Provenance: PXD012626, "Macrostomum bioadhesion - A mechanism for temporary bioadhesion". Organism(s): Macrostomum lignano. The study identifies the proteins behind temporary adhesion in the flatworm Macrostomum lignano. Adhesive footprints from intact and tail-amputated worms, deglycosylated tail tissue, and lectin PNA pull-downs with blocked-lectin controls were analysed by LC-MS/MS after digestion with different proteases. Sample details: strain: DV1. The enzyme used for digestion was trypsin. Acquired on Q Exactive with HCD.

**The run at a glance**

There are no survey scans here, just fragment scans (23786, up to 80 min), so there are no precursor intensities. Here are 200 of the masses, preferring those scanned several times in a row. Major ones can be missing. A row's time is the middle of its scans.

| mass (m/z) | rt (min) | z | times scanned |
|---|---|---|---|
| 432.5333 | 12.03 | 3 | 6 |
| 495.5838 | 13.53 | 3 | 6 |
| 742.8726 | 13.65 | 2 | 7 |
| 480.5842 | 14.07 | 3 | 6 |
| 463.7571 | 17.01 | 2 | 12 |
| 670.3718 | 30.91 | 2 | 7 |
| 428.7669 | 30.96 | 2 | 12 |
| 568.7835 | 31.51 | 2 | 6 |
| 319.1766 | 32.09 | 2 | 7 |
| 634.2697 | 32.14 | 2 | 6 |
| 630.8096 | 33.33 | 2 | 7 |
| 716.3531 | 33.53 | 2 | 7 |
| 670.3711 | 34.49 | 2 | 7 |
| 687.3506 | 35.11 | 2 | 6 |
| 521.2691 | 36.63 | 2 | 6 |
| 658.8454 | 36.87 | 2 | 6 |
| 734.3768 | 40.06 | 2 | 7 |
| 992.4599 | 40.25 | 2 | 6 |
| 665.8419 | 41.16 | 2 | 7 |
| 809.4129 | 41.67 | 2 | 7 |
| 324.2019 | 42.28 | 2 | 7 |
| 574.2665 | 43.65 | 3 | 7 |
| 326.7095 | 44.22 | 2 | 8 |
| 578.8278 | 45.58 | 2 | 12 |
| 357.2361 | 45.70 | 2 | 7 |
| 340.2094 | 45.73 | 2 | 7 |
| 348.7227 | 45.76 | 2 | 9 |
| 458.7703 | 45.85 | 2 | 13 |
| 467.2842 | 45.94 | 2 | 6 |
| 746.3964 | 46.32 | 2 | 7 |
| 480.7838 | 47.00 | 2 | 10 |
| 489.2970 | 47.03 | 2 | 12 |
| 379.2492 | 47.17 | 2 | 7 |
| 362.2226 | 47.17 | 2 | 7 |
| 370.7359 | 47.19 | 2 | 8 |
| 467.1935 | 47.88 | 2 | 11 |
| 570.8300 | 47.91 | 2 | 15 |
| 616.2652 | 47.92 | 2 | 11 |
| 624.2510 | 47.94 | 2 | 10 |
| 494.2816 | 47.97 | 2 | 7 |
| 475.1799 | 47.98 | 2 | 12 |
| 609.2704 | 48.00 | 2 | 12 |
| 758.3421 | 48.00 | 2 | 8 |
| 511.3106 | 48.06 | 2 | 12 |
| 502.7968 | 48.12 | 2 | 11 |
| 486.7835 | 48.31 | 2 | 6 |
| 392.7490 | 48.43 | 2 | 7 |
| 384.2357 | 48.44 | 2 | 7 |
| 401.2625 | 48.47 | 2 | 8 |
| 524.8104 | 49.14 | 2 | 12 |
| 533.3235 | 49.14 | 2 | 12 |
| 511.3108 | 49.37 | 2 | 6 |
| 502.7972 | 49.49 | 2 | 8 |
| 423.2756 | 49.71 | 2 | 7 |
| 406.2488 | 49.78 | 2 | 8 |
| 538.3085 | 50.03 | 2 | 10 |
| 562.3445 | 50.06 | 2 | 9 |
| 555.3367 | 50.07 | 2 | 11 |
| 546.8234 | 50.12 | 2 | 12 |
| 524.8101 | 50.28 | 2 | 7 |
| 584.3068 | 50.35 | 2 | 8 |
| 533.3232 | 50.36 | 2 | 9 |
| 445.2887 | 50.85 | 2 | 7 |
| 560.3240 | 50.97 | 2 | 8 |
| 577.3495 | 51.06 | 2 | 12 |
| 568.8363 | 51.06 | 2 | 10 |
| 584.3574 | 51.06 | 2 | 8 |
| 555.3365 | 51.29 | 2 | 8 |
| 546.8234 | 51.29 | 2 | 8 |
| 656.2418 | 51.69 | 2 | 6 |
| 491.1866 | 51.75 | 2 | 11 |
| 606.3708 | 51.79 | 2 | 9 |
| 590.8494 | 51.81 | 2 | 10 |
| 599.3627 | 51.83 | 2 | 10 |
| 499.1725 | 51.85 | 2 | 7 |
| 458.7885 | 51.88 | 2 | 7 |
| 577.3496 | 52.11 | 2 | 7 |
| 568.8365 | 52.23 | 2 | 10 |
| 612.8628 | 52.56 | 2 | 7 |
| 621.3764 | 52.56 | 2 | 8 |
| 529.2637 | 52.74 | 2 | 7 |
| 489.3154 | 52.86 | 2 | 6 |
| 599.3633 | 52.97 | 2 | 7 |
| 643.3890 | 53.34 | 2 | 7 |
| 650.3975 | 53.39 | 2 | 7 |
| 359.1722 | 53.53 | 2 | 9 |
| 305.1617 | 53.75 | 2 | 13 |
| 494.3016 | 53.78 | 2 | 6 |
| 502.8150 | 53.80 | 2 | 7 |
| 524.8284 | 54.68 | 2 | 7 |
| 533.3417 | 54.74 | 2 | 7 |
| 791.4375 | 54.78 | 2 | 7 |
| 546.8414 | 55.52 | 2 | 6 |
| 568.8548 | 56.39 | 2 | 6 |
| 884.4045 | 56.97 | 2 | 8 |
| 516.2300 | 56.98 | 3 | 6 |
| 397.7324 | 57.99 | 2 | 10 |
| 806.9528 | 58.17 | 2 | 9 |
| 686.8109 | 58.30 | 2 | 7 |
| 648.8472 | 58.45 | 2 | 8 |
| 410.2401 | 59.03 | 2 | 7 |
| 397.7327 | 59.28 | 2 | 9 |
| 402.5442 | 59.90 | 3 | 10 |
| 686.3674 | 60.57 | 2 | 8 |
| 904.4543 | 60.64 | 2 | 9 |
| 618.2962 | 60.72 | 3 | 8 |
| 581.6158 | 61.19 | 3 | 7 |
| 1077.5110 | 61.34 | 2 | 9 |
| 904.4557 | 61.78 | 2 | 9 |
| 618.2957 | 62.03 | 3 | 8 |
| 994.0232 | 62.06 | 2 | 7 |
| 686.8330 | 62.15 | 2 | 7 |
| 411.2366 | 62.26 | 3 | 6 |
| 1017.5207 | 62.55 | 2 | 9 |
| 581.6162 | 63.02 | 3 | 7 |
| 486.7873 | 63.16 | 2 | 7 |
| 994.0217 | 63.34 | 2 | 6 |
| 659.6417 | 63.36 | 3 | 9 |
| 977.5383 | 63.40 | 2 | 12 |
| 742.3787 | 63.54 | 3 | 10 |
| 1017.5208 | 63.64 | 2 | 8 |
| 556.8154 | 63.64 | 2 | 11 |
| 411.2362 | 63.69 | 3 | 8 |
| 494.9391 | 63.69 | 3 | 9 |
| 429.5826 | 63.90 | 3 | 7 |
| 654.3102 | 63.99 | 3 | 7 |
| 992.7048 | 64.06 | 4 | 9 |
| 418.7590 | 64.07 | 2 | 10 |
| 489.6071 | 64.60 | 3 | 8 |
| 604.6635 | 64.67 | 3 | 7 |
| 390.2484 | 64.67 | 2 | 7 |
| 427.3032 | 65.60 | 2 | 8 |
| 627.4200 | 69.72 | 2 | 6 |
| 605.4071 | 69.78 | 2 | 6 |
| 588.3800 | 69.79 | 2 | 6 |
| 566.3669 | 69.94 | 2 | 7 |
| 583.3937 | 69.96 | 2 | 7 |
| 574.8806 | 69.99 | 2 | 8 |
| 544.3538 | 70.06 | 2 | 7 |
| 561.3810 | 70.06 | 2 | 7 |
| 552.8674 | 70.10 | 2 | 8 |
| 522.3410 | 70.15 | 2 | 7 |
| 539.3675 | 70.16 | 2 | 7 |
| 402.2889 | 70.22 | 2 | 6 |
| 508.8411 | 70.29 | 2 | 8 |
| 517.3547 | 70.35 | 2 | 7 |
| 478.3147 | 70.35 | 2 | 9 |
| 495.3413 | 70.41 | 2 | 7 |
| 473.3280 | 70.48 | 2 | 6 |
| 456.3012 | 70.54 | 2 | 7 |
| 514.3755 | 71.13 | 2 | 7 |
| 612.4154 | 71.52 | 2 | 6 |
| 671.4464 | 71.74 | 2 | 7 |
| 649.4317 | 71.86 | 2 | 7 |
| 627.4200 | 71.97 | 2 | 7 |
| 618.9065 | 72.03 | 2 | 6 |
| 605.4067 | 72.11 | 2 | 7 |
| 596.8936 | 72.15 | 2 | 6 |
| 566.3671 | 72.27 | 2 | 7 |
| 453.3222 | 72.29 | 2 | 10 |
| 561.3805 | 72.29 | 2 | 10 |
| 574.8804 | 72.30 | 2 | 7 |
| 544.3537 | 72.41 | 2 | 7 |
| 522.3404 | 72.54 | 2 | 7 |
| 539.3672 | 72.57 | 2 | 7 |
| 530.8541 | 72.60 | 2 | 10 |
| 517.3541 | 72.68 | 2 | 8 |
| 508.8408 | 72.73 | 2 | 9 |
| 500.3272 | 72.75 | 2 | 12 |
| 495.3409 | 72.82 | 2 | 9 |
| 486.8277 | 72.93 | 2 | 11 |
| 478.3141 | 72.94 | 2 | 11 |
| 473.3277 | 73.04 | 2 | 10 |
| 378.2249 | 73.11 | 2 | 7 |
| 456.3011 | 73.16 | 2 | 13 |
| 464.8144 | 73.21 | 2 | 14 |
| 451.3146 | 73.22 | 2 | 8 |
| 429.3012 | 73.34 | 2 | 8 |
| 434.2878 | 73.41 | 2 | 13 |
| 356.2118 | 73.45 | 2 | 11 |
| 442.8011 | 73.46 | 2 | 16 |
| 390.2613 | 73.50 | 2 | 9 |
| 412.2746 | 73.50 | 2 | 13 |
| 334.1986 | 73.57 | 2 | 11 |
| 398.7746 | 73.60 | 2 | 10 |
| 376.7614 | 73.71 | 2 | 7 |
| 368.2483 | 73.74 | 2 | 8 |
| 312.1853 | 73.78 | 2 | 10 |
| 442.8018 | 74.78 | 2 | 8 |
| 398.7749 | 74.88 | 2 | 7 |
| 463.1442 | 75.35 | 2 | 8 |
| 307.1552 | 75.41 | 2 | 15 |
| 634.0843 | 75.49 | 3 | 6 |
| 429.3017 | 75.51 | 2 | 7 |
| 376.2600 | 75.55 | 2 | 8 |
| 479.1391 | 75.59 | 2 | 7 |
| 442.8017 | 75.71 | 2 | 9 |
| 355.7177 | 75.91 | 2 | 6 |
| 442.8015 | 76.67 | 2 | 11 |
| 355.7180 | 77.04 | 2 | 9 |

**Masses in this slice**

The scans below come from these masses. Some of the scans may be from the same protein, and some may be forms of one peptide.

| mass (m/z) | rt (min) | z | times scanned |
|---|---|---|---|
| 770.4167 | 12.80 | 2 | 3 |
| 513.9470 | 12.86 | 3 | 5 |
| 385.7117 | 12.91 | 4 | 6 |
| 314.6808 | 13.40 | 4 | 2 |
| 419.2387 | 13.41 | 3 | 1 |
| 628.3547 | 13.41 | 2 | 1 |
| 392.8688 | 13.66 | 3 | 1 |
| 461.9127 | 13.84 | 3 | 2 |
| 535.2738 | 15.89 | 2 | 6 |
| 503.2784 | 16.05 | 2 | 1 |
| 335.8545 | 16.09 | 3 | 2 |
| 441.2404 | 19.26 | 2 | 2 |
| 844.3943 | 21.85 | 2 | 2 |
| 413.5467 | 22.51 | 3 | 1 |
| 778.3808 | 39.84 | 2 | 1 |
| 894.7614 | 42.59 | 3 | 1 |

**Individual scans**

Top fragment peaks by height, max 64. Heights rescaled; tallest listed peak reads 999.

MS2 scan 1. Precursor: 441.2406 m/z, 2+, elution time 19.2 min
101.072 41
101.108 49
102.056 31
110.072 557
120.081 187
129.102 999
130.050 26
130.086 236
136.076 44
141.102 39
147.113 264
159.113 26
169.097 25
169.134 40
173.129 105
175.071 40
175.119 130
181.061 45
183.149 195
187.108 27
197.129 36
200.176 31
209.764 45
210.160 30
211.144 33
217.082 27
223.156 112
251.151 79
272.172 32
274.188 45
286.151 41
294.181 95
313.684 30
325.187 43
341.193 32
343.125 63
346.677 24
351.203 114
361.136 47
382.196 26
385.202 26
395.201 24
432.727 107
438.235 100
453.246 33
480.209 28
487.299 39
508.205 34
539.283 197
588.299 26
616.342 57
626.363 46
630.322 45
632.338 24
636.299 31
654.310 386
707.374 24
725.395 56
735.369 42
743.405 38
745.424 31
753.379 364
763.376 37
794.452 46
Matches:
  KVDTSGFK, 99%
Protein: Hyaluronan/mRNA-binding protein domain-containing protein (BOX15_Mlig000508g3, A0A267FZQ0)
Peak annotations: 101.108 a1 | 120.081 immonium F | 129.102 y1-18 | 130.086 y1-17 | 147.113 y1 | 200.176 a2 | 210.160 b2-18 | 211.144 b2-17 | 294.181 y2 | 325.187 b3-18 | 351.203 y3 | 361.136 internal-DTSG | 432.727 precursor-17^2+ | 438.235 y4 | 539.283 y5 | 588.299 b6 | 636.299 y6-18 | 654.310 y6 | 707.374 a7 | 735.369 b7 | 753.379 y7

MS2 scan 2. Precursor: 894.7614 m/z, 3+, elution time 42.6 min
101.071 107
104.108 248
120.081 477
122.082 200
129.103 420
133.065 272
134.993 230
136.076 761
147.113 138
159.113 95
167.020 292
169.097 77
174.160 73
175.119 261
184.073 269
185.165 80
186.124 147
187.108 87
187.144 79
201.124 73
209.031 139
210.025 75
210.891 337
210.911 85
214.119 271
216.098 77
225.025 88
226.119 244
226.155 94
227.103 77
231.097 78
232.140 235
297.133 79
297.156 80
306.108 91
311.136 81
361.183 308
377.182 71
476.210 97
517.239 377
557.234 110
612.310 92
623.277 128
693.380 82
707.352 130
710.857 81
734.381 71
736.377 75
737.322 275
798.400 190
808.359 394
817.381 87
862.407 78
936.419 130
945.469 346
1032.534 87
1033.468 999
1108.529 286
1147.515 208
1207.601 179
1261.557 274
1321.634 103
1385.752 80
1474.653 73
Matches:
  KPEVETNFYVNVNNPQANFDEGR isolated at M+1, 99%
Protein: Hyaluronan/mRNA-binding protein domain-containing protein (BOX15_Mlig000508g3, A0A267FZQ0)
Peak annotations: 101.071 immonium Q | 120.081 immonium F | 136.076 immonium Y | 169.097 b3-18^2+ | 175.119 y1 | 186.124 internal-VN-28 | 214.119 internal-VN | 216.098 internal-TN | 226.119 internal-PQ | 226.155 b2 | 227.103 internal-PE | 231.097 internal-ET | 232.140 y2 | 297.156 internal-PQA | 361.183 y3 | 377.182 internal-YVN | 476.210 y4 | 517.239 y9^2+ | 623.277 y5 | 710.857 b12^2+ | 737.322 y6 | 798.400 b7 | 808.359 y7 | 936.419 y8 | 945.469 b8 | 1033.468 y9 | 1108.529 b9 | 1147.515 y10 | 1207.601 b10 | 1261.557 y11 | 1321.634 b11

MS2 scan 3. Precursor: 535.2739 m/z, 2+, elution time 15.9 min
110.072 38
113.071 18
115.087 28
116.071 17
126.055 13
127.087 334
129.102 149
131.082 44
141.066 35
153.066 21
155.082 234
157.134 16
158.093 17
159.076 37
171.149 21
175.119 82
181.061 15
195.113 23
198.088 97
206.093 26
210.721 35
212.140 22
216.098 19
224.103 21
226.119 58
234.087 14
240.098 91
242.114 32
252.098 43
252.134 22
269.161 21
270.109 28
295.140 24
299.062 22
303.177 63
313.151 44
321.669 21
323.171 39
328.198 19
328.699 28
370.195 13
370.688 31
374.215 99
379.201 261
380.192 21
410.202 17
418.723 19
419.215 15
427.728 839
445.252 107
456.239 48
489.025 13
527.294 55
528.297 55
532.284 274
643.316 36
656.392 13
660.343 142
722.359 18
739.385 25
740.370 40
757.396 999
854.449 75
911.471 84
Matches:
  ASGPPQSAAGAR, 99%
Protein: Hyaluronan/mRNA-binding protein domain-containing protein (BOX15_Mlig000508g3, A0A267FZQ0)
Peak annotations: 127.087 internal-GP-28 | 131.082 a2 | 141.066 b2-18 | 155.082 internal-GP | 158.093 y1-17 | 159.076 b2 | 175.119 y1 | 195.113 internal-PP | 198.088 b3-18 | 216.098 b3 | 224.103 internal-SGP-18 | 226.119 internal-PQ | 242.114 internal-SGP | 252.134 internal-GPP | 295.140 b4-18 | 303.177 y3 | 313.151 b4 | 321.669 y7-18^2+ | 323.171 internal-PPQ | 370.195 y8-18^2+ | 370.688 y8-17^2+ | 374.215 y4 | 379.201 y8^2+ | 380.192 internal-GPPQ | 410.202 b5 | 418.723 y9-18^2+ | 419.215 y9-17^2+ | 427.728 y9^2+ | 445.252 y5 | 456.239 y10^2+ | 532.284 y6 | 643.316 y7-17 | 660.343 y7 | 739.385 y8-18 | 740.370 y8-17 | 757.396 y8 | 854.449 y9 | 911.471 y10

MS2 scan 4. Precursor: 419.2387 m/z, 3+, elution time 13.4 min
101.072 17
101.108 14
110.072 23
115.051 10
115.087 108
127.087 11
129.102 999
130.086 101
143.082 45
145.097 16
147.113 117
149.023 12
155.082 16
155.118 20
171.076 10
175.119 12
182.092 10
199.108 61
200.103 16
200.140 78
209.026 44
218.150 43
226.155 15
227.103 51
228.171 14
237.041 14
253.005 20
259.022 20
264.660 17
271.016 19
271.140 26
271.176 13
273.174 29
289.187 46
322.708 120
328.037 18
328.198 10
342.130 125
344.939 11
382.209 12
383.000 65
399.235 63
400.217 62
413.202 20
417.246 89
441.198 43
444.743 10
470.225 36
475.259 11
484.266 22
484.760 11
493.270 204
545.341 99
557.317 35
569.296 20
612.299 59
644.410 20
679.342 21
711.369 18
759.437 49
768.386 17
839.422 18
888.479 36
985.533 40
Matches:
  AAKPEDVKQAAK, 99%
Protein: Hyaluronan/mRNA-binding protein domain-containing protein (BOX15_Mlig000508g3, A0A267FZQ0)
Peak annotations: 101.072 immonium Q | 101.108 immonium K | 115.087 a2 | 127.087 b3-18^2+ | 129.102 y1-18 | 130.086 y1-17 | 143.082 b2 | 145.097 y3^2+ | 147.113 y1 | 199.108 internal-PE-28 | 200.103 internal-QA | 200.140 y2-18 | 218.150 y2 | 226.155 internal-KP | 227.103 internal-PE | 228.171 internal-VK | 264.660 y5-17^2+ | 271.140 internal-QAA | 271.176 b3 | 273.174 y5^2+ | 289.187 y3 | 322.708 y6^2+ | 328.198 internal-KQA | 342.130 internal-PED | 399.235 y4-18 | 400.217 y4-17 | 417.246 y4 | 441.198 internal-PEDV | 444.743 y8^2+ | 470.225 internal-KPED | 475.259 b9-18^2+ | 484.266 b9^2+ | 484.760 y9-17^2+ | 493.270 y9^2+ | 545.341 y5 | 557.317 y10^2+ | 569.296 internal-PEDVK | 612.299 b6 | 644.410 y6 | 711.369 b7 | 759.437 y7 | 888.479 y8 | 985.533 y9

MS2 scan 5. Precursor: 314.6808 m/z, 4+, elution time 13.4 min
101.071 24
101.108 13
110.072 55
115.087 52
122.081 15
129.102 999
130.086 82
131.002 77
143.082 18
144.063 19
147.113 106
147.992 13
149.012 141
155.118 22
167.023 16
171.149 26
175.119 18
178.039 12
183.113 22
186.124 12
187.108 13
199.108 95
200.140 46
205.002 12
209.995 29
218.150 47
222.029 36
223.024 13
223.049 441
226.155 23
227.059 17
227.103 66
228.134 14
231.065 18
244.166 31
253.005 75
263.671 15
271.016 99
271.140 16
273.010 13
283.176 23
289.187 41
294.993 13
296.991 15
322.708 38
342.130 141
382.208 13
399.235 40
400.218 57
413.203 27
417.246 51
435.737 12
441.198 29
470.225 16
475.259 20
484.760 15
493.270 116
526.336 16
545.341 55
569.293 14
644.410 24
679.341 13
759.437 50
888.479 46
The same neutral mass as scan 4, in a different charge state and at about the same time. Shared peaks include that scan's y3, y4, y5, y6, y6^2+, y7, y8 and y9^2+.
Matches:
  AAKPEDVKQAAK, 99%
Protein: Hyaluronan/mRNA-binding protein domain-containing protein (BOX15_Mlig000508g3, A0A267FZQ0)
Peak annotations: 101.071 immonium Q | 101.108 immonium K | 115.087 a2 | 129.102 y1-18 | 130.086 y1-17 | 143.082 b2 | 147.113 y1 | 200.140 y2-18 | 218.150 y2 | 271.140 internal-QAA | 289.187 y3 | 322.708 y6^2+ | 342.130 internal-PED | 399.235 y4-18 | 400.218 y4-17 | 417.246 y4 | 435.737 y8-18^2+ | 441.198 internal-PEDV | 470.225 internal-KPED | 475.259 b9-18^2+ | 484.760 y9-17^2+ | 493.270 y9^2+ | 545.341 y5 | 569.293 internal-PEDVK | 644.410 y6 | 759.437 y7 | 888.479 y8

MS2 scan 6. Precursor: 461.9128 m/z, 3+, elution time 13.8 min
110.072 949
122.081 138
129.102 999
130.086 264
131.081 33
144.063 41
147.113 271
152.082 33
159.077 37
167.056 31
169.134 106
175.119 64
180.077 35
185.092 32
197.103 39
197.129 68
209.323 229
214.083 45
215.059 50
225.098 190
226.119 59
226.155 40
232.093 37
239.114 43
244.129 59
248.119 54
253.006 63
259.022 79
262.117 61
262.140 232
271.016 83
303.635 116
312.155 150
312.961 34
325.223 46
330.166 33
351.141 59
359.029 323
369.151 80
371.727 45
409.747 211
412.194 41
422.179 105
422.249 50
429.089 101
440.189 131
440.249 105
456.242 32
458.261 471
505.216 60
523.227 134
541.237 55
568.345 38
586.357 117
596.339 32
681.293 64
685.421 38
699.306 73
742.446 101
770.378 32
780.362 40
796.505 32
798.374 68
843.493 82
Matches:
  HSGSATTGVKPVDK, 99%
Protein: Hyaluronan/mRNA-binding protein domain-containing protein (BOX15_Mlig000508g3, A0A267FZQ0)
Peak annotations: 110.072 immonium H | 129.102 y1-18 | 130.086 y1-17 | 131.081 internal-SA-28 | 147.113 y1 | 159.077 internal-SA | 169.134 internal-PV-28 | 197.103 a2 | 197.129 internal-PV | 214.083 internal-SGS-18 | 225.098 b2 | 226.155 internal-KP | 232.093 internal-SGS | 244.129 y2-18 | 262.117 b6-18^2+ | 262.140 y2 | 312.155 internal-PVD | 325.223 internal-VKP | 351.141 b4-18 | 369.151 b4 | 371.727 y7^2+ | 412.194 a5 | 422.179 b5-18 | 422.249 y8^2+ | 440.189 b5 | 440.249 y4-18 | 456.242 precursor-17^3+ | 458.261 y4 | 523.227 b6-18 | 541.237 b6 | 568.345 y5-18 | 586.357 y5 | 681.293 b8-18 | 685.421 y6 | 699.306 b8 | 742.446 y7 | 770.378 a9 | 780.362 b9-18 | 798.374 b9 | 843.493 y8

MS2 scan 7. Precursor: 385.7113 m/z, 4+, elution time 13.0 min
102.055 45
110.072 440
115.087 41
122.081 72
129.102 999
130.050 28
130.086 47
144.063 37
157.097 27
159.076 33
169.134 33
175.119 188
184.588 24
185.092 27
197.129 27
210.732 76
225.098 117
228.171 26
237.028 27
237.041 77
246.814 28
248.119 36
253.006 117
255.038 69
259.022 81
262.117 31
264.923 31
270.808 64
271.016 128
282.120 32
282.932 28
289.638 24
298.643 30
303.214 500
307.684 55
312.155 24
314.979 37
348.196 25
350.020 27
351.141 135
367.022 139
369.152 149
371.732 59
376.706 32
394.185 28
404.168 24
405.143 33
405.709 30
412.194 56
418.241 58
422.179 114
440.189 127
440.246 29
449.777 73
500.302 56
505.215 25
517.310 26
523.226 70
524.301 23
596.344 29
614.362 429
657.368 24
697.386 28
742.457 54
Against scan 6, the neutral mass is about 156.10 Da heavier. Shared peaks include that scan's b2, b4 and b5. Moved by the same mass, divided by the ion's charge: that scan's y1 to 303.214 (y2 here), y2 to 418.241 (y3 here), y4 to 614.362 (y5 here), y5 to 742.457 (y6 here), y7^2+ to 449.777 (y8^2+ here).
Matches:
  HSGSATTGVKPVDKR, 99%
Protein: Hyaluronan/mRNA-binding protein domain-containing protein (BOX15_Mlig000508g3, A0A267FZQ0)
Peak annotations: 110.072 immonium H | 129.102 internal-GV-28 | 157.097 internal-GV | 159.076 internal-SA | 169.134 internal-PV-28 | 175.119 y1 | 197.129 internal-PV | 225.098 b2 | 228.171 internal-VK | 262.117 b6-18^2+ | 282.120 b3 | 303.214 y2 | 307.684 y5^2+ | 312.155 internal-PVD | 351.141 b4-18 | 369.152 b4 | 371.732 y6^2+ | 412.194 a5 | 418.241 y3 | 422.179 b5-18 | 440.189 b5 | 449.777 y8^2+ | 500.302 y9^2+ | 517.310 y4 | 523.226 b6-18 | 614.362 y5 | 742.457 y6

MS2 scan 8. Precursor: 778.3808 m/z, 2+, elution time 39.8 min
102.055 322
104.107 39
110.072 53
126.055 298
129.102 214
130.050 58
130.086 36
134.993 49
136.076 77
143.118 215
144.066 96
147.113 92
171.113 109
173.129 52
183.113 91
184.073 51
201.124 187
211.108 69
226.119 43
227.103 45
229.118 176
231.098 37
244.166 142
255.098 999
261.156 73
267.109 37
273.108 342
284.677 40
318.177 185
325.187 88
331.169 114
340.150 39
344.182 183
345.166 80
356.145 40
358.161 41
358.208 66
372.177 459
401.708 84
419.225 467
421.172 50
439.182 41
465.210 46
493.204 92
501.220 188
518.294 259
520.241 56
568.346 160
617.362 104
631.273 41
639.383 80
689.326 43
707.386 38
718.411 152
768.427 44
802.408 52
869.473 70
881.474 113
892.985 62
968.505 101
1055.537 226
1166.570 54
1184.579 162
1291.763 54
Matches:
  (+42.01)-TEVESSYTVVTGNK, 99%
Protein: Hyaluronan/mRNA-binding protein domain-containing protein (BOX15_Mlig000508g3, A0A267FZQ0)
Peak annotations: 102.055 immonium E | 129.102 y1-18 | 130.086 y1-17 | 136.076 immonium Y | 144.066 b1 | 147.113 y1 | 173.129 internal-TV-28 | 183.113 internal-TV-18 | 201.124 internal-TV | 211.108 internal-EV-18 | 229.118 internal-EV | 255.098 b2-18 | 261.156 y2 | 273.108 b2 | 318.177 y3 | 340.150 internal-EVE-18 | 344.182 a3 | 358.161 internal-EVE | 372.177 b3 | 419.225 y4 | 439.182 internal-SSYT | 501.220 b4 | 518.294 y5 | 617.362 y6 | 718.411 y7 | 881.474 y8 | 968.505 y9 | 1055.537 y10 | 1166.570 y11-18 | 1184.579 y11

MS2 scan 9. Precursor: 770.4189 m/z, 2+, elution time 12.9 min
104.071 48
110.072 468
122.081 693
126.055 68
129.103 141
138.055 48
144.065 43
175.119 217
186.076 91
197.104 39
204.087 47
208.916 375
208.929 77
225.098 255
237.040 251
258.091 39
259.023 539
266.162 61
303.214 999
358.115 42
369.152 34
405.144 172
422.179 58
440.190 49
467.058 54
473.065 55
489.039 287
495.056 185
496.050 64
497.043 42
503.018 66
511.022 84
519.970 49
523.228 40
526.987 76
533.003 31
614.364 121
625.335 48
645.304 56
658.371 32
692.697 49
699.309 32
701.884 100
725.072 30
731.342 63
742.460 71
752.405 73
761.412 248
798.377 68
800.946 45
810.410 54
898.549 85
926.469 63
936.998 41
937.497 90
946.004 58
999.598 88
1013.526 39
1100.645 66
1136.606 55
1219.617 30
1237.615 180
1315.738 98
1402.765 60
The same neutral mass as scan 7, in a different charge state and at about the same time. The peaks in common include that scan's b2, b4, b5, y1, y2, y5 and y6.
Matches:
  HSGSATTGVKPVDKR, 99%
Protein: Hyaluronan/mRNA-binding protein domain-containing protein (BOX15_Mlig000508g3, A0A267FZQ0)
Peak annotations: 110.072 immonium H | 175.119 y1 | 197.104 a2 | 225.098 b2 | 303.214 y2 | 369.152 b4 | 422.179 b5-18 | 440.190 b5 | 523.228 b6-18 | 614.364 y5 | 658.371 y13^2+ | 699.309 b8 | 701.884 y14^2+ | 742.460 y6 | 761.412 precursor-18^2+ | 798.377 b9 | 898.549 y8 | 926.469 b10 | 999.598 y9 | 1100.645 y10 | 1219.617 b13-18 | 1237.615 b13 | 1315.738 y13 | 1402.765 y14

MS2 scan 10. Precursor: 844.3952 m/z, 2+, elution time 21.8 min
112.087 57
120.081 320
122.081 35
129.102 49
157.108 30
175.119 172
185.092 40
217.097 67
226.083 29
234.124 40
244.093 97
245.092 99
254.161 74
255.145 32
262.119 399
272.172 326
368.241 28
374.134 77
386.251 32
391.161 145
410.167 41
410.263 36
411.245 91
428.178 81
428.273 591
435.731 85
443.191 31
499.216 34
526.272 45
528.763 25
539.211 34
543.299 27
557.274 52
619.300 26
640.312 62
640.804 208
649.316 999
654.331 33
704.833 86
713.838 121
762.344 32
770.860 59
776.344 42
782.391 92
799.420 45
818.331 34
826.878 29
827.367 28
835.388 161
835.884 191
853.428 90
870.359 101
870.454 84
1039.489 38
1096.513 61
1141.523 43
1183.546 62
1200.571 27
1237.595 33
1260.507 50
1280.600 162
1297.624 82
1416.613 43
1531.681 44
Matches:
  FNEPSGGEAGAQDRPR, 99%
Protein: Hyaluronan/mRNA-binding protein domain-containing protein (BOX15_Mlig000508g3, A0A267FZQ0)
Peak annotations: 112.087 immonium R-17 | 120.081 immonium F | 157.108 y1-18 | 175.119 y1 | 185.092 internal-PS | 226.083 internal-NE-18 | 234.124 a2 | 244.093 internal-NE | 245.092 b2-17 | 254.161 y2-18 | 255.145 y2-17 | 262.119 b2 | 272.172 y2 | 374.134 b3-17 | 391.161 b3 | 410.263 y3-18 | 411.245 y3-17 | 428.178 internal-NEPS | 428.273 y3 | 435.731 y8^2+ | 499.216 internal-PSGGEA | 526.272 y4-17 | 528.763 y10^2+ | 543.299 y4 | 557.274 y11^2+ | 640.312 y13-18^2+ | 640.804 y13-17^2+ | 649.316 y13^2+ | 654.331 y5-17 | 704.833 y14-18^2+ | 713.838 y14^2+ | 762.344 y15-17^2+ | 770.860 y15^2+ | 782.391 y7-17 | 799.420 y7 | 818.331 b8 | 835.388 precursor-18^2+ | 835.884 precursor-17^2+ | 853.428 y8-17 | 870.454 y8 | 1039.489 y10-17 | 1096.513 y11-17 | 1183.546 y12-17 | 1200.571 y12 | 1260.507 b13 | 1280.600 y13-17 | 1297.624 y13 | 1416.613 b14

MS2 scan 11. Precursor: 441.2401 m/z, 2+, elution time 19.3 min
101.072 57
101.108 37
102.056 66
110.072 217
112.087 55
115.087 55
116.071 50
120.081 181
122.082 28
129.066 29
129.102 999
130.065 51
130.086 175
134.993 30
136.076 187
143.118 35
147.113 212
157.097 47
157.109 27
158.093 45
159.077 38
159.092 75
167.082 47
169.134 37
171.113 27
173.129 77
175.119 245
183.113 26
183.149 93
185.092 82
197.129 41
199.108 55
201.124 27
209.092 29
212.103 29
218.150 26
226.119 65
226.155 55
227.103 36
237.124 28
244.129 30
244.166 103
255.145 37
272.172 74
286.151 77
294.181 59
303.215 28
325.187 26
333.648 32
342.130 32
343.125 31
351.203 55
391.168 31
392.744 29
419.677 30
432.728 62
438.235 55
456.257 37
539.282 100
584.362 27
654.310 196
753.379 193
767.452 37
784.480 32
The same precursor as scan 1 and at about the same time. Shared peaks include that scan's y1, y2, y3, y4, y5, y6 and y7.
Matches:
  KVDTSGFK, 99%
Protein: Hyaluronan/mRNA-binding protein domain-containing protein (BOX15_Mlig000508g3, A0A267FZQ0)
Peak annotations: 101.108 a1 | 120.081 immonium F | 129.102 y1-18 | 130.086 y1-17 | 147.113 y1 | 294.181 y2 | 325.187 b3-18 | 351.203 y3 | 432.728 precursor-17^2+ | 438.235 y4 | 539.282 y5 | 654.310 y6 | 753.379 y7

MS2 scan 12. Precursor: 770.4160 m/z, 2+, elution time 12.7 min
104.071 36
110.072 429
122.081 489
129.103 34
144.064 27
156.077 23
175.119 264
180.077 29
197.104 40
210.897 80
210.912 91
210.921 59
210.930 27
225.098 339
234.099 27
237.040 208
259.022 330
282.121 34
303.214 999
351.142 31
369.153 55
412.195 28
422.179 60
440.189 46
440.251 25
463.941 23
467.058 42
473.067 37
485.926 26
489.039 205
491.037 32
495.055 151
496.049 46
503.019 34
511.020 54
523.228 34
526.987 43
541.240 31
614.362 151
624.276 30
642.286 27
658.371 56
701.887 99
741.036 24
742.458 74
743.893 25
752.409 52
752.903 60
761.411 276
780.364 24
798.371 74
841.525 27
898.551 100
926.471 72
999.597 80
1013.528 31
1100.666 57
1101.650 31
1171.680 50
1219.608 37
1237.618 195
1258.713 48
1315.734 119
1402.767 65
Same neutral mass as scan 7, at another charge and at about the same time. Shared peaks include that scan's b2, b3, b4, b5, y1, y2, y5 and y6.
Matches:
  HSGSATTGVKPVDKR, 99%
Protein: Hyaluronan/mRNA-binding protein domain-containing protein (BOX15_Mlig000508g3, A0A267FZQ0)
Peak annotations: 110.072 immonium H | 175.119 y1 | 197.104 a2 | 225.098 b2 | 282.121 b3 | 303.214 y2 | 351.142 b4-18 | 369.153 b4 | 412.195 a5 | 422.179 b5-18 | 440.189 b5 | 440.251 internal-KPVD | 523.228 b6-18 | 541.240 b6 | 614.362 y5 | 624.276 b7-18 | 642.286 b7 | 658.371 y13^2+ | 701.887 y14^2+ | 742.458 y6 | 761.411 precursor-18^2+ | 780.364 b9-18 | 798.371 b9 | 841.525 y7 | 898.551 y8 | 926.471 b10 | 999.597 y9 | 1171.680 y11 | 1219.608 b13-18 | 1237.618 b13 | 1258.713 y12 | 1315.734 y13 | 1402.767 y14

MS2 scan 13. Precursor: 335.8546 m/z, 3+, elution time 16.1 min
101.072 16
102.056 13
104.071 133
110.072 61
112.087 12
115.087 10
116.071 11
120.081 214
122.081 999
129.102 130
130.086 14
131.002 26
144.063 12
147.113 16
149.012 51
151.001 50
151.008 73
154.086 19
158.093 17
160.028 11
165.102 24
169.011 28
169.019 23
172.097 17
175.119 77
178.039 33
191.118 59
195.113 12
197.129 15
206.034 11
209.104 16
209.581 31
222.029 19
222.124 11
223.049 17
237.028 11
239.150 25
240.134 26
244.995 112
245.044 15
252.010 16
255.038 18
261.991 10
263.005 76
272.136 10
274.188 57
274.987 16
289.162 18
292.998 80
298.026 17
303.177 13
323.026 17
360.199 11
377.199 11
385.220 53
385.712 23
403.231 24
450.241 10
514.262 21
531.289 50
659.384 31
Matches:
  AFQKQEVR, 99%
Protein: Small ribosomal subunit protein uS17 (BOX15_Mlig014973g1, A0A267DMY8)
Peak annotations: 101.072 immonium Q | 102.056 immonium E | 112.087 immonium R-17 | 120.081 immonium F | 158.093 y1-17 | 175.119 y1 | 191.118 a2 | 274.188 y2 | 385.220 y3-18 | 385.712 y6-17^2+ | 403.231 y3 | 514.262 y4-17 | 531.289 y4 | 659.384 y5

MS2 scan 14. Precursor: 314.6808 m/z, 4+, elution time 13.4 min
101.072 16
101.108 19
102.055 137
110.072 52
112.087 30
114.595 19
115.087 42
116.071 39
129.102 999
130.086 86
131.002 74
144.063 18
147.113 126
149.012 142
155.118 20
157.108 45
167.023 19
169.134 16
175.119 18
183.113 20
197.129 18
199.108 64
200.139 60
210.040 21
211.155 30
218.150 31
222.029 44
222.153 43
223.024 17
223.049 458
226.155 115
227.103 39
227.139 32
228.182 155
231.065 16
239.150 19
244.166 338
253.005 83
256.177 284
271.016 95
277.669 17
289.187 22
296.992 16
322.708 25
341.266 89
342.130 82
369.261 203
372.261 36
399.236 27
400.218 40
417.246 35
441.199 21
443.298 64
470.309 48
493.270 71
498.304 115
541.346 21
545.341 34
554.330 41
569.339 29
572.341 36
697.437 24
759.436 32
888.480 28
Same precursor as scan 5 and at about the same time. Recurring here: that scan's y2, y3, y4, y5, y6^2+, y7, y8 and y9^2+.
Matches:
  AAKPEDVKQAAK, 90%
Protein: Hyaluronan/mRNA-binding protein domain-containing protein (BOX15_Mlig000508g3, A0A267FZQ0)
Peak annotations: 101.072 immonium Q | 101.108 immonium K | 102.055 immonium E | 115.087 a2 | 129.102 y1-18 | 130.086 y1-17 | 147.113 y1 | 200.139 y2-18 | 218.150 y2 | 289.187 y3 | 322.708 y6^2+ | 399.236 y4-18 | 400.218 y4-17 | 417.246 y4 | 493.270 y9^2+ | 545.341 y5 | 759.436 y7 | 888.480 y8
Probably mixed in: RVLEAKPK (3+, m/z 314.20): 244.166 y2 | 256.177 b2 | 369.261 b3 | 372.261 y3 | 443.298 y4 | 498.304 b4 | 569.339 b5 | 572.341 y5 | 697.437 b6

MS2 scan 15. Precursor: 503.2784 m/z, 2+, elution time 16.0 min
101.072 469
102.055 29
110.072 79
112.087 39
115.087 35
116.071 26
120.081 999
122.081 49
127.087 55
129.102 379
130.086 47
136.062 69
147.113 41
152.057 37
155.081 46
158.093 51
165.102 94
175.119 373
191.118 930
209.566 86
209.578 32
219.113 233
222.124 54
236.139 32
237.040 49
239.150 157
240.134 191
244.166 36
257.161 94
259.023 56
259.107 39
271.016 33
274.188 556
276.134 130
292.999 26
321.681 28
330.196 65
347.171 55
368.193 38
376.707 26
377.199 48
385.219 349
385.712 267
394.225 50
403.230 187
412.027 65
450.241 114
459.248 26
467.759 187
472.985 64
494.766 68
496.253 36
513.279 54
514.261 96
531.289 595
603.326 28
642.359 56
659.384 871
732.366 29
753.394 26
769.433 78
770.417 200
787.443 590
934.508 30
Same neutral mass as scan 13, at another charge and at about the same time. The peaks in common include that scan's y1, y2, y3, y4 and y5.
Matches:
  AFQKQEVR, 99%
Protein: Small ribosomal subunit protein uS17 (BOX15_Mlig014973g1, A0A267DMY8)
Peak annotations: 101.072 immonium Q | 102.055 immonium E | 112.087 immonium R-17 | 120.081 immonium F | 158.093 y1-17 | 175.119 y1 | 191.118 a2 | 219.113 b2 | 257.161 y2-17 | 274.188 y2 | 276.134 internal-FQ | 321.681 y5-17^2+ | 330.196 y5^2+ | 347.171 b3 | 385.219 y3-18 | 385.712 y6-17^2+ | 394.225 y6^2+ | 403.230 y3 | 459.248 y7-17^2+ | 467.759 y7^2+ | 494.766 precursor-17^2+ | 513.279 y4-18 | 514.261 y4-17 | 531.289 y4 | 603.326 b5 | 642.359 y5-17 | 659.384 y5 | 732.366 b6 | 769.433 y6-18 | 770.417 y6-17 | 787.443 y6 | 934.508 y7

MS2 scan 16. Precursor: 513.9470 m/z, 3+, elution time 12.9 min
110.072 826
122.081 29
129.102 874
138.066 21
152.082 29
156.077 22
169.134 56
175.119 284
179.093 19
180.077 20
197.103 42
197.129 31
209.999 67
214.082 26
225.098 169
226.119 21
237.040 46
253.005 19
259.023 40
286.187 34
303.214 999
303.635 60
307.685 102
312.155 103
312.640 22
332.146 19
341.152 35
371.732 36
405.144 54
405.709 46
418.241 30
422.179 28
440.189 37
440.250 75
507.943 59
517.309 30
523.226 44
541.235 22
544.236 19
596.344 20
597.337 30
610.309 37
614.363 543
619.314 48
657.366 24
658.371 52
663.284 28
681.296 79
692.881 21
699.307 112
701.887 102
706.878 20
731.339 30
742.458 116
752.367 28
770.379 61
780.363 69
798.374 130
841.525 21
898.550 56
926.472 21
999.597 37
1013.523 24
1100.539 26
The same neutral mass as scan 12, at another charge and at about the same time. The peaks in common include scan 12's y2, y5, y6, y7, y8, y9, y13^2+ and y14^2+.
Matches:
  HSGSATTGVKPVDKR, 99%
Protein: Hyaluronan/mRNA-binding protein domain-containing protein (BOX15_Mlig000508g3, A0A267FZQ0)
Peak annotations: 110.072 immonium H | 169.134 internal-PV-28 | 175.119 y1 | 197.103 a2 | 197.129 internal-PV | 225.098 b2 | 286.187 y2-17 | 303.214 y2 | 307.685 y5^2+ | 312.155 internal-PVD | 312.640 b7-18^2+ | 341.152 b8-18^2+ | 371.732 y6^2+ | 418.241 y3 | 422.179 b5-18 | 440.189 b5 | 440.250 internal-KPVD | 507.943 precursor-18^3+ | 517.309 y4 | 523.226 b6-18 | 541.235 b6 | 597.337 y5-17 | 610.309 b13-18^2+ | 614.363 y5 | 619.314 b13^2+ | 658.371 y13^2+ | 681.296 b8-18 | 692.881 y14-18^2+ | 699.307 b8 | 701.887 y14^2+ | 742.458 y6 | 770.379 a9 | 780.363 b9-18 | 798.374 b9 | 841.525 y7 | 898.550 y8 | 926.472 b10 | 999.597 y9

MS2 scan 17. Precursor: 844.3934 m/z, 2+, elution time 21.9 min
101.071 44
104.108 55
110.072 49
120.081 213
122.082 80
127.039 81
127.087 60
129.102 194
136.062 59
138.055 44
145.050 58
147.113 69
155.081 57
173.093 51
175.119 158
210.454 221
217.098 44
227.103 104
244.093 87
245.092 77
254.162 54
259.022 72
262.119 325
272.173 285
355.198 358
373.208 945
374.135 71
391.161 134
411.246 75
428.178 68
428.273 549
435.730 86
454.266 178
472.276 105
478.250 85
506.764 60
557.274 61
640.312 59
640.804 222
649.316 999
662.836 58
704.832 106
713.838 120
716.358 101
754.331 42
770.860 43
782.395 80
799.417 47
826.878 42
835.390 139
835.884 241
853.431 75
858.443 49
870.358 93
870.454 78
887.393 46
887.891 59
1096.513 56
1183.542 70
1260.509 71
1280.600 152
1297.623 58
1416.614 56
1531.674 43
The same precursor as scan 10 and at about the same time. The peaks in common include that scan's y7, y8, y8^2+, y11^2+, y13, y13^2+, y14^2+ and y15^2+.
Matches:
  FNEPSGGEAGAQDRPR, 99%
Protein: Hyaluronan/mRNA-binding protein domain-containing protein (BOX15_Mlig000508g3, A0A267FZQ0)
Peak annotations: 101.071 immonium Q | 120.081 immonium F | 175.119 y1 | 227.103 internal-EP | 244.093 internal-NE | 245.092 b2-17 | 254.162 y2-18 | 262.119 b2 | 272.173 y2 | 374.135 b3-17 | 391.161 b3 | 411.246 y3-17 | 428.178 internal-NEPS | 428.273 y3 | 435.730 y8^2+ | 557.274 y11^2+ | 640.312 y13-18^2+ | 640.804 y13-17^2+ | 649.316 y13^2+ | 704.832 y14-18^2+ | 713.838 y14^2+ | 770.860 y15^2+ | 782.395 y7-17 | 799.417 y7 | 835.390 precursor-18^2+ | 835.884 precursor-17^2+ | 853.431 y8-17 | 870.454 y8 | 1096.513 y11-17 | 1183.542 y12-17 | 1260.509 b13 | 1280.600 y13-17 | 1297.623 y13 | 1416.614 b14

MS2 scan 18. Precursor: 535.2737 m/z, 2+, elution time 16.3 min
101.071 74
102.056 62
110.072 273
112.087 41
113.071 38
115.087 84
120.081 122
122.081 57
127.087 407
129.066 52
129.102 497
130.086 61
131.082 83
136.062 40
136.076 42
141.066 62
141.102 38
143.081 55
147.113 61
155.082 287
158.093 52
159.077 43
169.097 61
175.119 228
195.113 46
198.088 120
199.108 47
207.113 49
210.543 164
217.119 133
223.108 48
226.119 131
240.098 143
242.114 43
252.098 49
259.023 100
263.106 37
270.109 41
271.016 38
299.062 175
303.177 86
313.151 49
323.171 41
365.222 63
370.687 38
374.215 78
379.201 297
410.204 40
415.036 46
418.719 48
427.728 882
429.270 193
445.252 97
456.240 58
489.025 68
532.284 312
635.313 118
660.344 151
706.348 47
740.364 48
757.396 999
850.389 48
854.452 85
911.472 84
Same precursor as scan 3 and at about the same time. Recurring here: scan 3's y6, y7, y8, y8^2+, y9, y9^2+, y10 and y10^2+.
Matches:
  ASGPPQSAAGAR, 99%
Protein: Hyaluronan/mRNA-binding protein domain-containing protein (BOX15_Mlig000508g3, A0A267FZQ0)
Peak annotations: 101.071 immonium Q | 112.087 immonium R-17 | 115.087 internal-AA-28 | 127.087 internal-GP-28 | 129.066 internal-AG | 131.082 a2 | 141.066 b2-18 | 143.081 internal-AA | 155.082 internal-GP | 158.093 y1-17 | 159.077 b2 | 175.119 y1 | 195.113 internal-PP | 198.088 b3-18 | 226.119 internal-PQ | 242.114 internal-SGP | 303.177 y3 | 313.151 b4 | 323.171 internal-PPQ | 370.687 y8-17^2+ | 374.215 y4 | 379.201 y8^2+ | 410.204 b5 | 418.719 y9-18^2+ | 427.728 y9^2+ | 445.252 y5 | 456.240 y10^2+ | 532.284 y6 | 660.344 y7 | 740.364 y8-17 | 757.396 y8 | 854.452 y9 | 911.472 y10

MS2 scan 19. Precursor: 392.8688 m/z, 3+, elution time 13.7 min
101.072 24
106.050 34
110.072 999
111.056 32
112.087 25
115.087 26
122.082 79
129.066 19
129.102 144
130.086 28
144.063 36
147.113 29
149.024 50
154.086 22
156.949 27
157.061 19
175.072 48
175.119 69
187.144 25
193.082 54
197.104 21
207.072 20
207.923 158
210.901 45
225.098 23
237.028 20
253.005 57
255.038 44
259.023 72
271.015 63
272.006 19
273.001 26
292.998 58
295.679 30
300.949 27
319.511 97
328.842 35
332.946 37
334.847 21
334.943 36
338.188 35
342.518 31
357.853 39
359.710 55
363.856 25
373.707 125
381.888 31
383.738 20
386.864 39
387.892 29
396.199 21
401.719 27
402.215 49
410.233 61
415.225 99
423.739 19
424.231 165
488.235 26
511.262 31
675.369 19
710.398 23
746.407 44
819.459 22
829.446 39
Matches:
  HGRPGIGATHSS, 55%
Protein: 40S ribosomal protein S15 (BOX15_Mlig001018g10, A0A267ENC9), if the peptide is right
Peak annotations: 101.072 internal-GA-28 | 106.050 y1 | 110.072 immonium H | 112.087 immonium R-17 | 129.066 internal-GA | 175.072 y2-18 | 193.082 y2 | 197.104 internal-HS-28 | 225.098 internal-HS | 338.188 b7^2+ | 373.707 b8^2+ | 386.864 precursor-18^3+ | 415.225 b9-18^2+ | 424.231 b9^2+ | 488.235 b5-17 | 511.262 y11-18^2+ | 675.369 b7 | 746.407 b8 | 829.446 b9-18

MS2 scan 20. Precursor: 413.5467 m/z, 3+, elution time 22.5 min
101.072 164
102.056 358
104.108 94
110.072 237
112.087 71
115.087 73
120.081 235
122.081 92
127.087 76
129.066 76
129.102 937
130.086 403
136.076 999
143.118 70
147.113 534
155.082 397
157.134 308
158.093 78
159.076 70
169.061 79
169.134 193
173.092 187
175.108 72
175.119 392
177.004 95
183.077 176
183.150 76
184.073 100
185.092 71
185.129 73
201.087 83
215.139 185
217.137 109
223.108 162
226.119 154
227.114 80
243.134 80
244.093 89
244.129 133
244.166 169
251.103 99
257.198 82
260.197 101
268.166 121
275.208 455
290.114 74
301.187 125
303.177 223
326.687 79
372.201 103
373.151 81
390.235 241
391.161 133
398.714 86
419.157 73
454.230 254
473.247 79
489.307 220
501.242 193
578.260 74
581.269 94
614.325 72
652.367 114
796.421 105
Matches:
  EAIEGSYVDKK, 99%
Protein: Small ribosomal subunit protein uS17 (BOX15_Mlig014973g1, A0A267DMY8)
Peak annotations: 102.056 a1 | 129.102 y1-18 | 130.086 y1-17 | 136.076 immonium Y | 147.113 y1 | 173.092 a2 | 183.077 b2-18 | 201.087 b2 | 257.198 y2-18 | 275.208 y2 | 326.687 y5^2+ | 390.235 y3 | 398.714 y7^2+ | 454.230 y8-18^2+ | 489.307 y4 | 652.367 y5 | 796.421 y7

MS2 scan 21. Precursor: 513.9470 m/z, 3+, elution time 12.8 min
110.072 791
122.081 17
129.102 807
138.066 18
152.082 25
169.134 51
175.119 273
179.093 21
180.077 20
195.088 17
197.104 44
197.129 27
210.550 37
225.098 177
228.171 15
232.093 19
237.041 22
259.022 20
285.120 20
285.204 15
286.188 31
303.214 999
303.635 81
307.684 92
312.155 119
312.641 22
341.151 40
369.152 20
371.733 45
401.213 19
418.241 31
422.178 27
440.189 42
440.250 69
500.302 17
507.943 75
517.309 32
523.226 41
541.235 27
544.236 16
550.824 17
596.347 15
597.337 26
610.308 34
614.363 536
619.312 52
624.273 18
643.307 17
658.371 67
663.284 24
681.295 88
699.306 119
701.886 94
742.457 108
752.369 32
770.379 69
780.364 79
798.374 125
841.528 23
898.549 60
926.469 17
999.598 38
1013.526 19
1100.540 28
Same precursor as scan 16 and at about the same time. The peaks in common include that scan's y5^2+, y6, y6^2+, y7, y8, y9, y13^2+ and y14^2+.
Matches:
  HSGSATTGVKPVDKR, 99%
Protein: Hyaluronan/mRNA-binding protein domain-containing protein (BOX15_Mlig000508g3, A0A267FZQ0)
Peak annotations: 110.072 immonium H | 169.134 internal-PV-28 | 175.119 y1 | 197.104 a2 | 197.129 internal-PV | 225.098 b2 | 228.171 internal-VK | 232.093 internal-SGS | 285.204 y2-18 | 286.188 y2-17 | 303.214 y2 | 307.684 y5^2+ | 312.155 internal-PVD | 312.641 b7-18^2+ | 341.151 b8-18^2+ | 369.152 b4 | 371.733 y6^2+ | 401.213 y3-17 | 418.241 y3 | 422.178 b5-18 | 440.189 b5 | 440.250 internal-KPVD | 500.302 y9^2+ | 507.943 precursor-18^3+ | 517.309 y4 | 523.226 b6-18 | 541.235 b6 | 550.824 y10^2+ | 596.347 y5-18 | 597.337 y5-17 | 610.308 b13-18^2+ | 614.363 y5 | 619.312 b13^2+ | 624.273 b7-18 | 658.371 y13^2+ | 681.295 b8-18 | 699.306 b8 | 701.886 y14^2+ | 742.457 y6 | 770.379 a9 | 780.364 b9-18 | 798.374 b9 | 841.528 y7 | 898.549 y8 | 926.469 b10 | 999.598 y9

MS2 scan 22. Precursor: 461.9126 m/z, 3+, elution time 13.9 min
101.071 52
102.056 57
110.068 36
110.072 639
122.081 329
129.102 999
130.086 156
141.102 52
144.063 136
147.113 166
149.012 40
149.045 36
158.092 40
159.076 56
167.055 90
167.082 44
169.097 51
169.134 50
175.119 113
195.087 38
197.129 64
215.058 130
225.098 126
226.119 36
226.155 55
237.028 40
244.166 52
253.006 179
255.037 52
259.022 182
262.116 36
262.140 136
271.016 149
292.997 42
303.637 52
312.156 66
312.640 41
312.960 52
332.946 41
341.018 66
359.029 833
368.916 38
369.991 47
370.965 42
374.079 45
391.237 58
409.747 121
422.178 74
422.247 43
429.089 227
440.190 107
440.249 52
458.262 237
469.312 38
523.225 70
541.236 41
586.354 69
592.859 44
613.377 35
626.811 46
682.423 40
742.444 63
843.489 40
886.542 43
Same precursor as scan 6 and at about the same time. Shared peaks include scan 6's b6, y1, y2, y4, y5, y7, y8 and y8^2+.
Matches:
  HSGSATTGVKPVDK, 99%
Protein: Hyaluronan/mRNA-binding protein domain-containing protein (BOX15_Mlig000508g3, A0A267FZQ0)
Peak annotations: 110.072 immonium H | 129.102 y1-18 | 130.086 y1-17 | 147.113 y1 | 225.098 b2 | 262.116 b6-18^2+ | 262.140 y2 | 312.156 internal-PVD | 312.640 b7-18^2+ | 422.178 b5-18 | 422.247 y8^2+ | 440.190 b5 | 440.249 y4-18 | 458.262 y4 | 523.225 b6-18 | 541.236 b6 | 586.354 y5 | 742.444 y7 | 843.489 y8

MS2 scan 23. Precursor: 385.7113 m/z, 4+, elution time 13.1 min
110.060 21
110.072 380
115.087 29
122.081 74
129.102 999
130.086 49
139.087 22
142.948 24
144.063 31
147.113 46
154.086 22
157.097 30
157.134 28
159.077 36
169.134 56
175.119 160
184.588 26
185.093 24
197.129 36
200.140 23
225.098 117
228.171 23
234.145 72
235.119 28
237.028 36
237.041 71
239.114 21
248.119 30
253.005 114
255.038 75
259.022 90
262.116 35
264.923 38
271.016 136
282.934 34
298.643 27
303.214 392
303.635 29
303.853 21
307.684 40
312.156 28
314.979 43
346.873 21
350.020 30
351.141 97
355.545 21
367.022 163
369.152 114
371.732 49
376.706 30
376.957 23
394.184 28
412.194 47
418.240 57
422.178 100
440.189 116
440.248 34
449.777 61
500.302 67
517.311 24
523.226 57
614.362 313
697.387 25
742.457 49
Same precursor as scan 7 and at about the same time. The peaks in common include scan 7's y3, y4, y5, y5^2+, y6, y6^2+, y8^2+ and y9^2+.
Matches:
  HSGSATTGVKPVDKR, 99%
Protein: Hyaluronan/mRNA-binding protein domain-containing protein (BOX15_Mlig000508g3, A0A267FZQ0)
Peak annotations: 110.072 immonium H | 129.102 internal-GV-28 | 157.097 internal-GV | 159.077 internal-SA | 169.134 internal-PV-28 | 175.119 y1 | 197.129 internal-PV | 225.098 b2 | 228.171 internal-VK | 262.116 b6-18^2+ | 303.214 y2 | 307.684 y5^2+ | 312.156 internal-PVD | 351.141 b4-18 | 369.152 b4 | 371.732 y6^2+ | 412.194 a5 | 418.240 y3 | 422.178 b5-18 | 440.189 b5 | 440.248 internal-KPVD | 449.777 y8^2+ | 500.302 y9^2+ | 517.311 y4 | 523.226 b6-18 | 614.362 y5 | 742.457 y6

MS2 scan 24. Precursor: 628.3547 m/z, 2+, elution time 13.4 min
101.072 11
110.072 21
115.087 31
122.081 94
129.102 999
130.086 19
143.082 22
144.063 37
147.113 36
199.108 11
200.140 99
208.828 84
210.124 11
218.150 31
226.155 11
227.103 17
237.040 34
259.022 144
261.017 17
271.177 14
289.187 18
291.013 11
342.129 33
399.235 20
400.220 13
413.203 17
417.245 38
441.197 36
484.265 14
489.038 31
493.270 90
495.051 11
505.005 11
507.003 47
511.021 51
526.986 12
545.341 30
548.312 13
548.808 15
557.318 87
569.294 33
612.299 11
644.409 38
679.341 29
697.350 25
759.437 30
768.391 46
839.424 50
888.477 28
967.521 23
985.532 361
Same neutral mass as scan 4, at another charge and at about the same time. Recurring here: that scan's y4, y5, y6, y7, y8, y9, y9^2+ and y10^2+.
Matches:
  AAKPEDVKQAAK, 99%
Protein: Hyaluronan/mRNA-binding protein domain-containing protein (BOX15_Mlig000508g3, A0A267FZQ0)
Peak annotations: 101.072 immonium Q | 115.087 a2 | 129.102 y1-18 | 130.086 y1-17 | 143.082 b2 | 147.113 y1 | 200.140 y2-18 | 218.150 y2 | 271.177 b3 | 289.187 y3 | 342.129 internal-PED | 399.235 y4-18 | 400.220 y4-17 | 417.245 y4 | 441.197 internal-PEDV | 484.265 b9^2+ | 493.270 y9^2+ | 545.341 y5 | 548.312 y10-18^2+ | 548.808 y10-17^2+ | 557.318 y10^2+ | 569.294 internal-PEDVK | 612.299 b6 | 644.409 y6 | 697.350 internal-PEDVKQ | 759.437 y7 | 888.477 y8 | 967.521 b9 | 985.532 y9

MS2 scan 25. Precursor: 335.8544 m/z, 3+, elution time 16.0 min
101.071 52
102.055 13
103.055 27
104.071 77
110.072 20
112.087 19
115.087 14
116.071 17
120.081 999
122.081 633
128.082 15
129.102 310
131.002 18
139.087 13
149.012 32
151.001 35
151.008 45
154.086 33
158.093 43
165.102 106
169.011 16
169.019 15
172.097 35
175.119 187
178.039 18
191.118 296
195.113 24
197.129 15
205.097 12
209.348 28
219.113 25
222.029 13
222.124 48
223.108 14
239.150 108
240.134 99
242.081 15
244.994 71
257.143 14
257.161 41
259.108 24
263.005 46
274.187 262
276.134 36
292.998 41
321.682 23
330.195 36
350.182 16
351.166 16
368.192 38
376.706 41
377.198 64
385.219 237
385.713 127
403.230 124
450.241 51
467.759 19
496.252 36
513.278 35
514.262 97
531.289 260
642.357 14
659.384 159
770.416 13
The same precursor as scan 13 and at about the same time. Shared peaks include scan 13's y1, y2, y3, y4 and y5.
Matches:
  AFQKQEVR, 99%
Protein: Small ribosomal subunit protein uS17 (BOX15_Mlig014973g1, A0A267DMY8)
Peak annotations: 101.071 immonium Q | 102.055 immonium E | 112.087 immonium R-17 | 120.081 immonium F | 158.093 y1-17 | 175.119 y1 | 191.118 a2 | 219.113 b2 | 257.143 y4-18^2+ | 257.161 y2-17 | 274.187 y2 | 276.134 internal-FQ | 321.682 y5-17^2+ | 330.195 y5^2+ | 385.219 y3-18 | 385.713 y6-17^2+ | 403.230 y3 | 467.759 y7^2+ | 513.278 y4-18 | 514.262 y4-17 | 531.289 y4 | 642.357 y5-17 | 659.384 y5 | 770.416 y6-17

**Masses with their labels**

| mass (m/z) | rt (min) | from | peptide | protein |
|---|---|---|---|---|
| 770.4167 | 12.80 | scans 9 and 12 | HSGSATTGVKPVDKR | Hyaluronan/mRNA-binding protein domain-containing protein (A0A267FZQ0) |
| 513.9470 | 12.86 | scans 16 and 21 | HSGSATTGVKPVDKR | Hyaluronan/mRNA-binding protein domain-containing protein (A0A267FZQ0) |
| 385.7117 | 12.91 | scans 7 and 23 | HSGSATTGVKPVDKR | Hyaluronan/mRNA-binding protein domain-containing protein (A0A267FZQ0) |
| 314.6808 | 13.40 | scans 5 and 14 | AAKPEDVKQAAK | Hyaluronan/mRNA-binding protein domain-containing protein (A0A267FZQ0) |
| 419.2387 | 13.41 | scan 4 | AAKPEDVKQAAK | Hyaluronan/mRNA-binding protein domain-containing protein (A0A267FZQ0) |
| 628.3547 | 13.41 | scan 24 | AAKPEDVKQAAK | Hyaluronan/mRNA-binding protein domain-containing protein (A0A267FZQ0) |
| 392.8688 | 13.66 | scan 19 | HGRPGIGATHSS (uncertain) | 40S ribosomal protein S15 (A0A267ENC9), if the peptide is right |
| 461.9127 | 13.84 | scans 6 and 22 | HSGSATTGVKPVDK | Hyaluronan/mRNA-binding protein domain-containing protein (A0A267FZQ0) |
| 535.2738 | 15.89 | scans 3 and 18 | ASGPPQSAAGAR | Hyaluronan/mRNA-binding protein domain-containing protein (A0A267FZQ0) |
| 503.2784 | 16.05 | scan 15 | AFQKQEVR | Small ribosomal subunit protein uS17 (A0A267DMY8) |
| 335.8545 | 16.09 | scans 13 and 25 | AFQKQEVR | Small ribosomal subunit protein uS17 (A0A267DMY8) |
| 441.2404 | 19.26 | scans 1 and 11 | KVDTSGFK | Hyaluronan/mRNA-binding protein domain-containing protein (A0A267FZQ0) |
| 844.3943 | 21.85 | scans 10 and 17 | FNEPSGGEAGAQDRPR | Hyaluronan/mRNA-binding protein domain-containing protein (A0A267FZQ0) |
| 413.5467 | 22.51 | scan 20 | EAIEGSYVDKK | Small ribosomal subunit protein uS17 (A0A267DMY8) |
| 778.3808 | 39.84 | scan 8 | (+42.01)-TEVESSYTVVTGNK | Hyaluronan/mRNA-binding protein domain-containing protein (A0A267FZQ0) |
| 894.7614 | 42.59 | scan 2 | KPEVETNFYVNVNNPQANFDEGR isolated at M+1 | Hyaluronan/mRNA-binding protein domain-containing protein (A0A267FZQ0) |

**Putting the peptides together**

- Scans 1, 2, 3, 4, 5, 6, 7, 8, 9, 10, 11, 12, 14, 16, 17, 18, 21, 22, 23 and 24: 8 peptides of Hyaluronan/mRNA-binding protein domain-containing protein (BOX15_Mlig000508g3, A0A267FZQ0). These scans cover residues 2-15, 51-62, 91-106, 301-315, 395-402, 434-456 and 487-498 of its 514 residues.
- Scans 13, 15, 20 and 25: 2 peptides of Small ribosomal subunit protein uS17 (BOX15_Mlig014973g1, A0A267DMY8). These scans cover residues 15-22 and 44-54 of its 155 residues.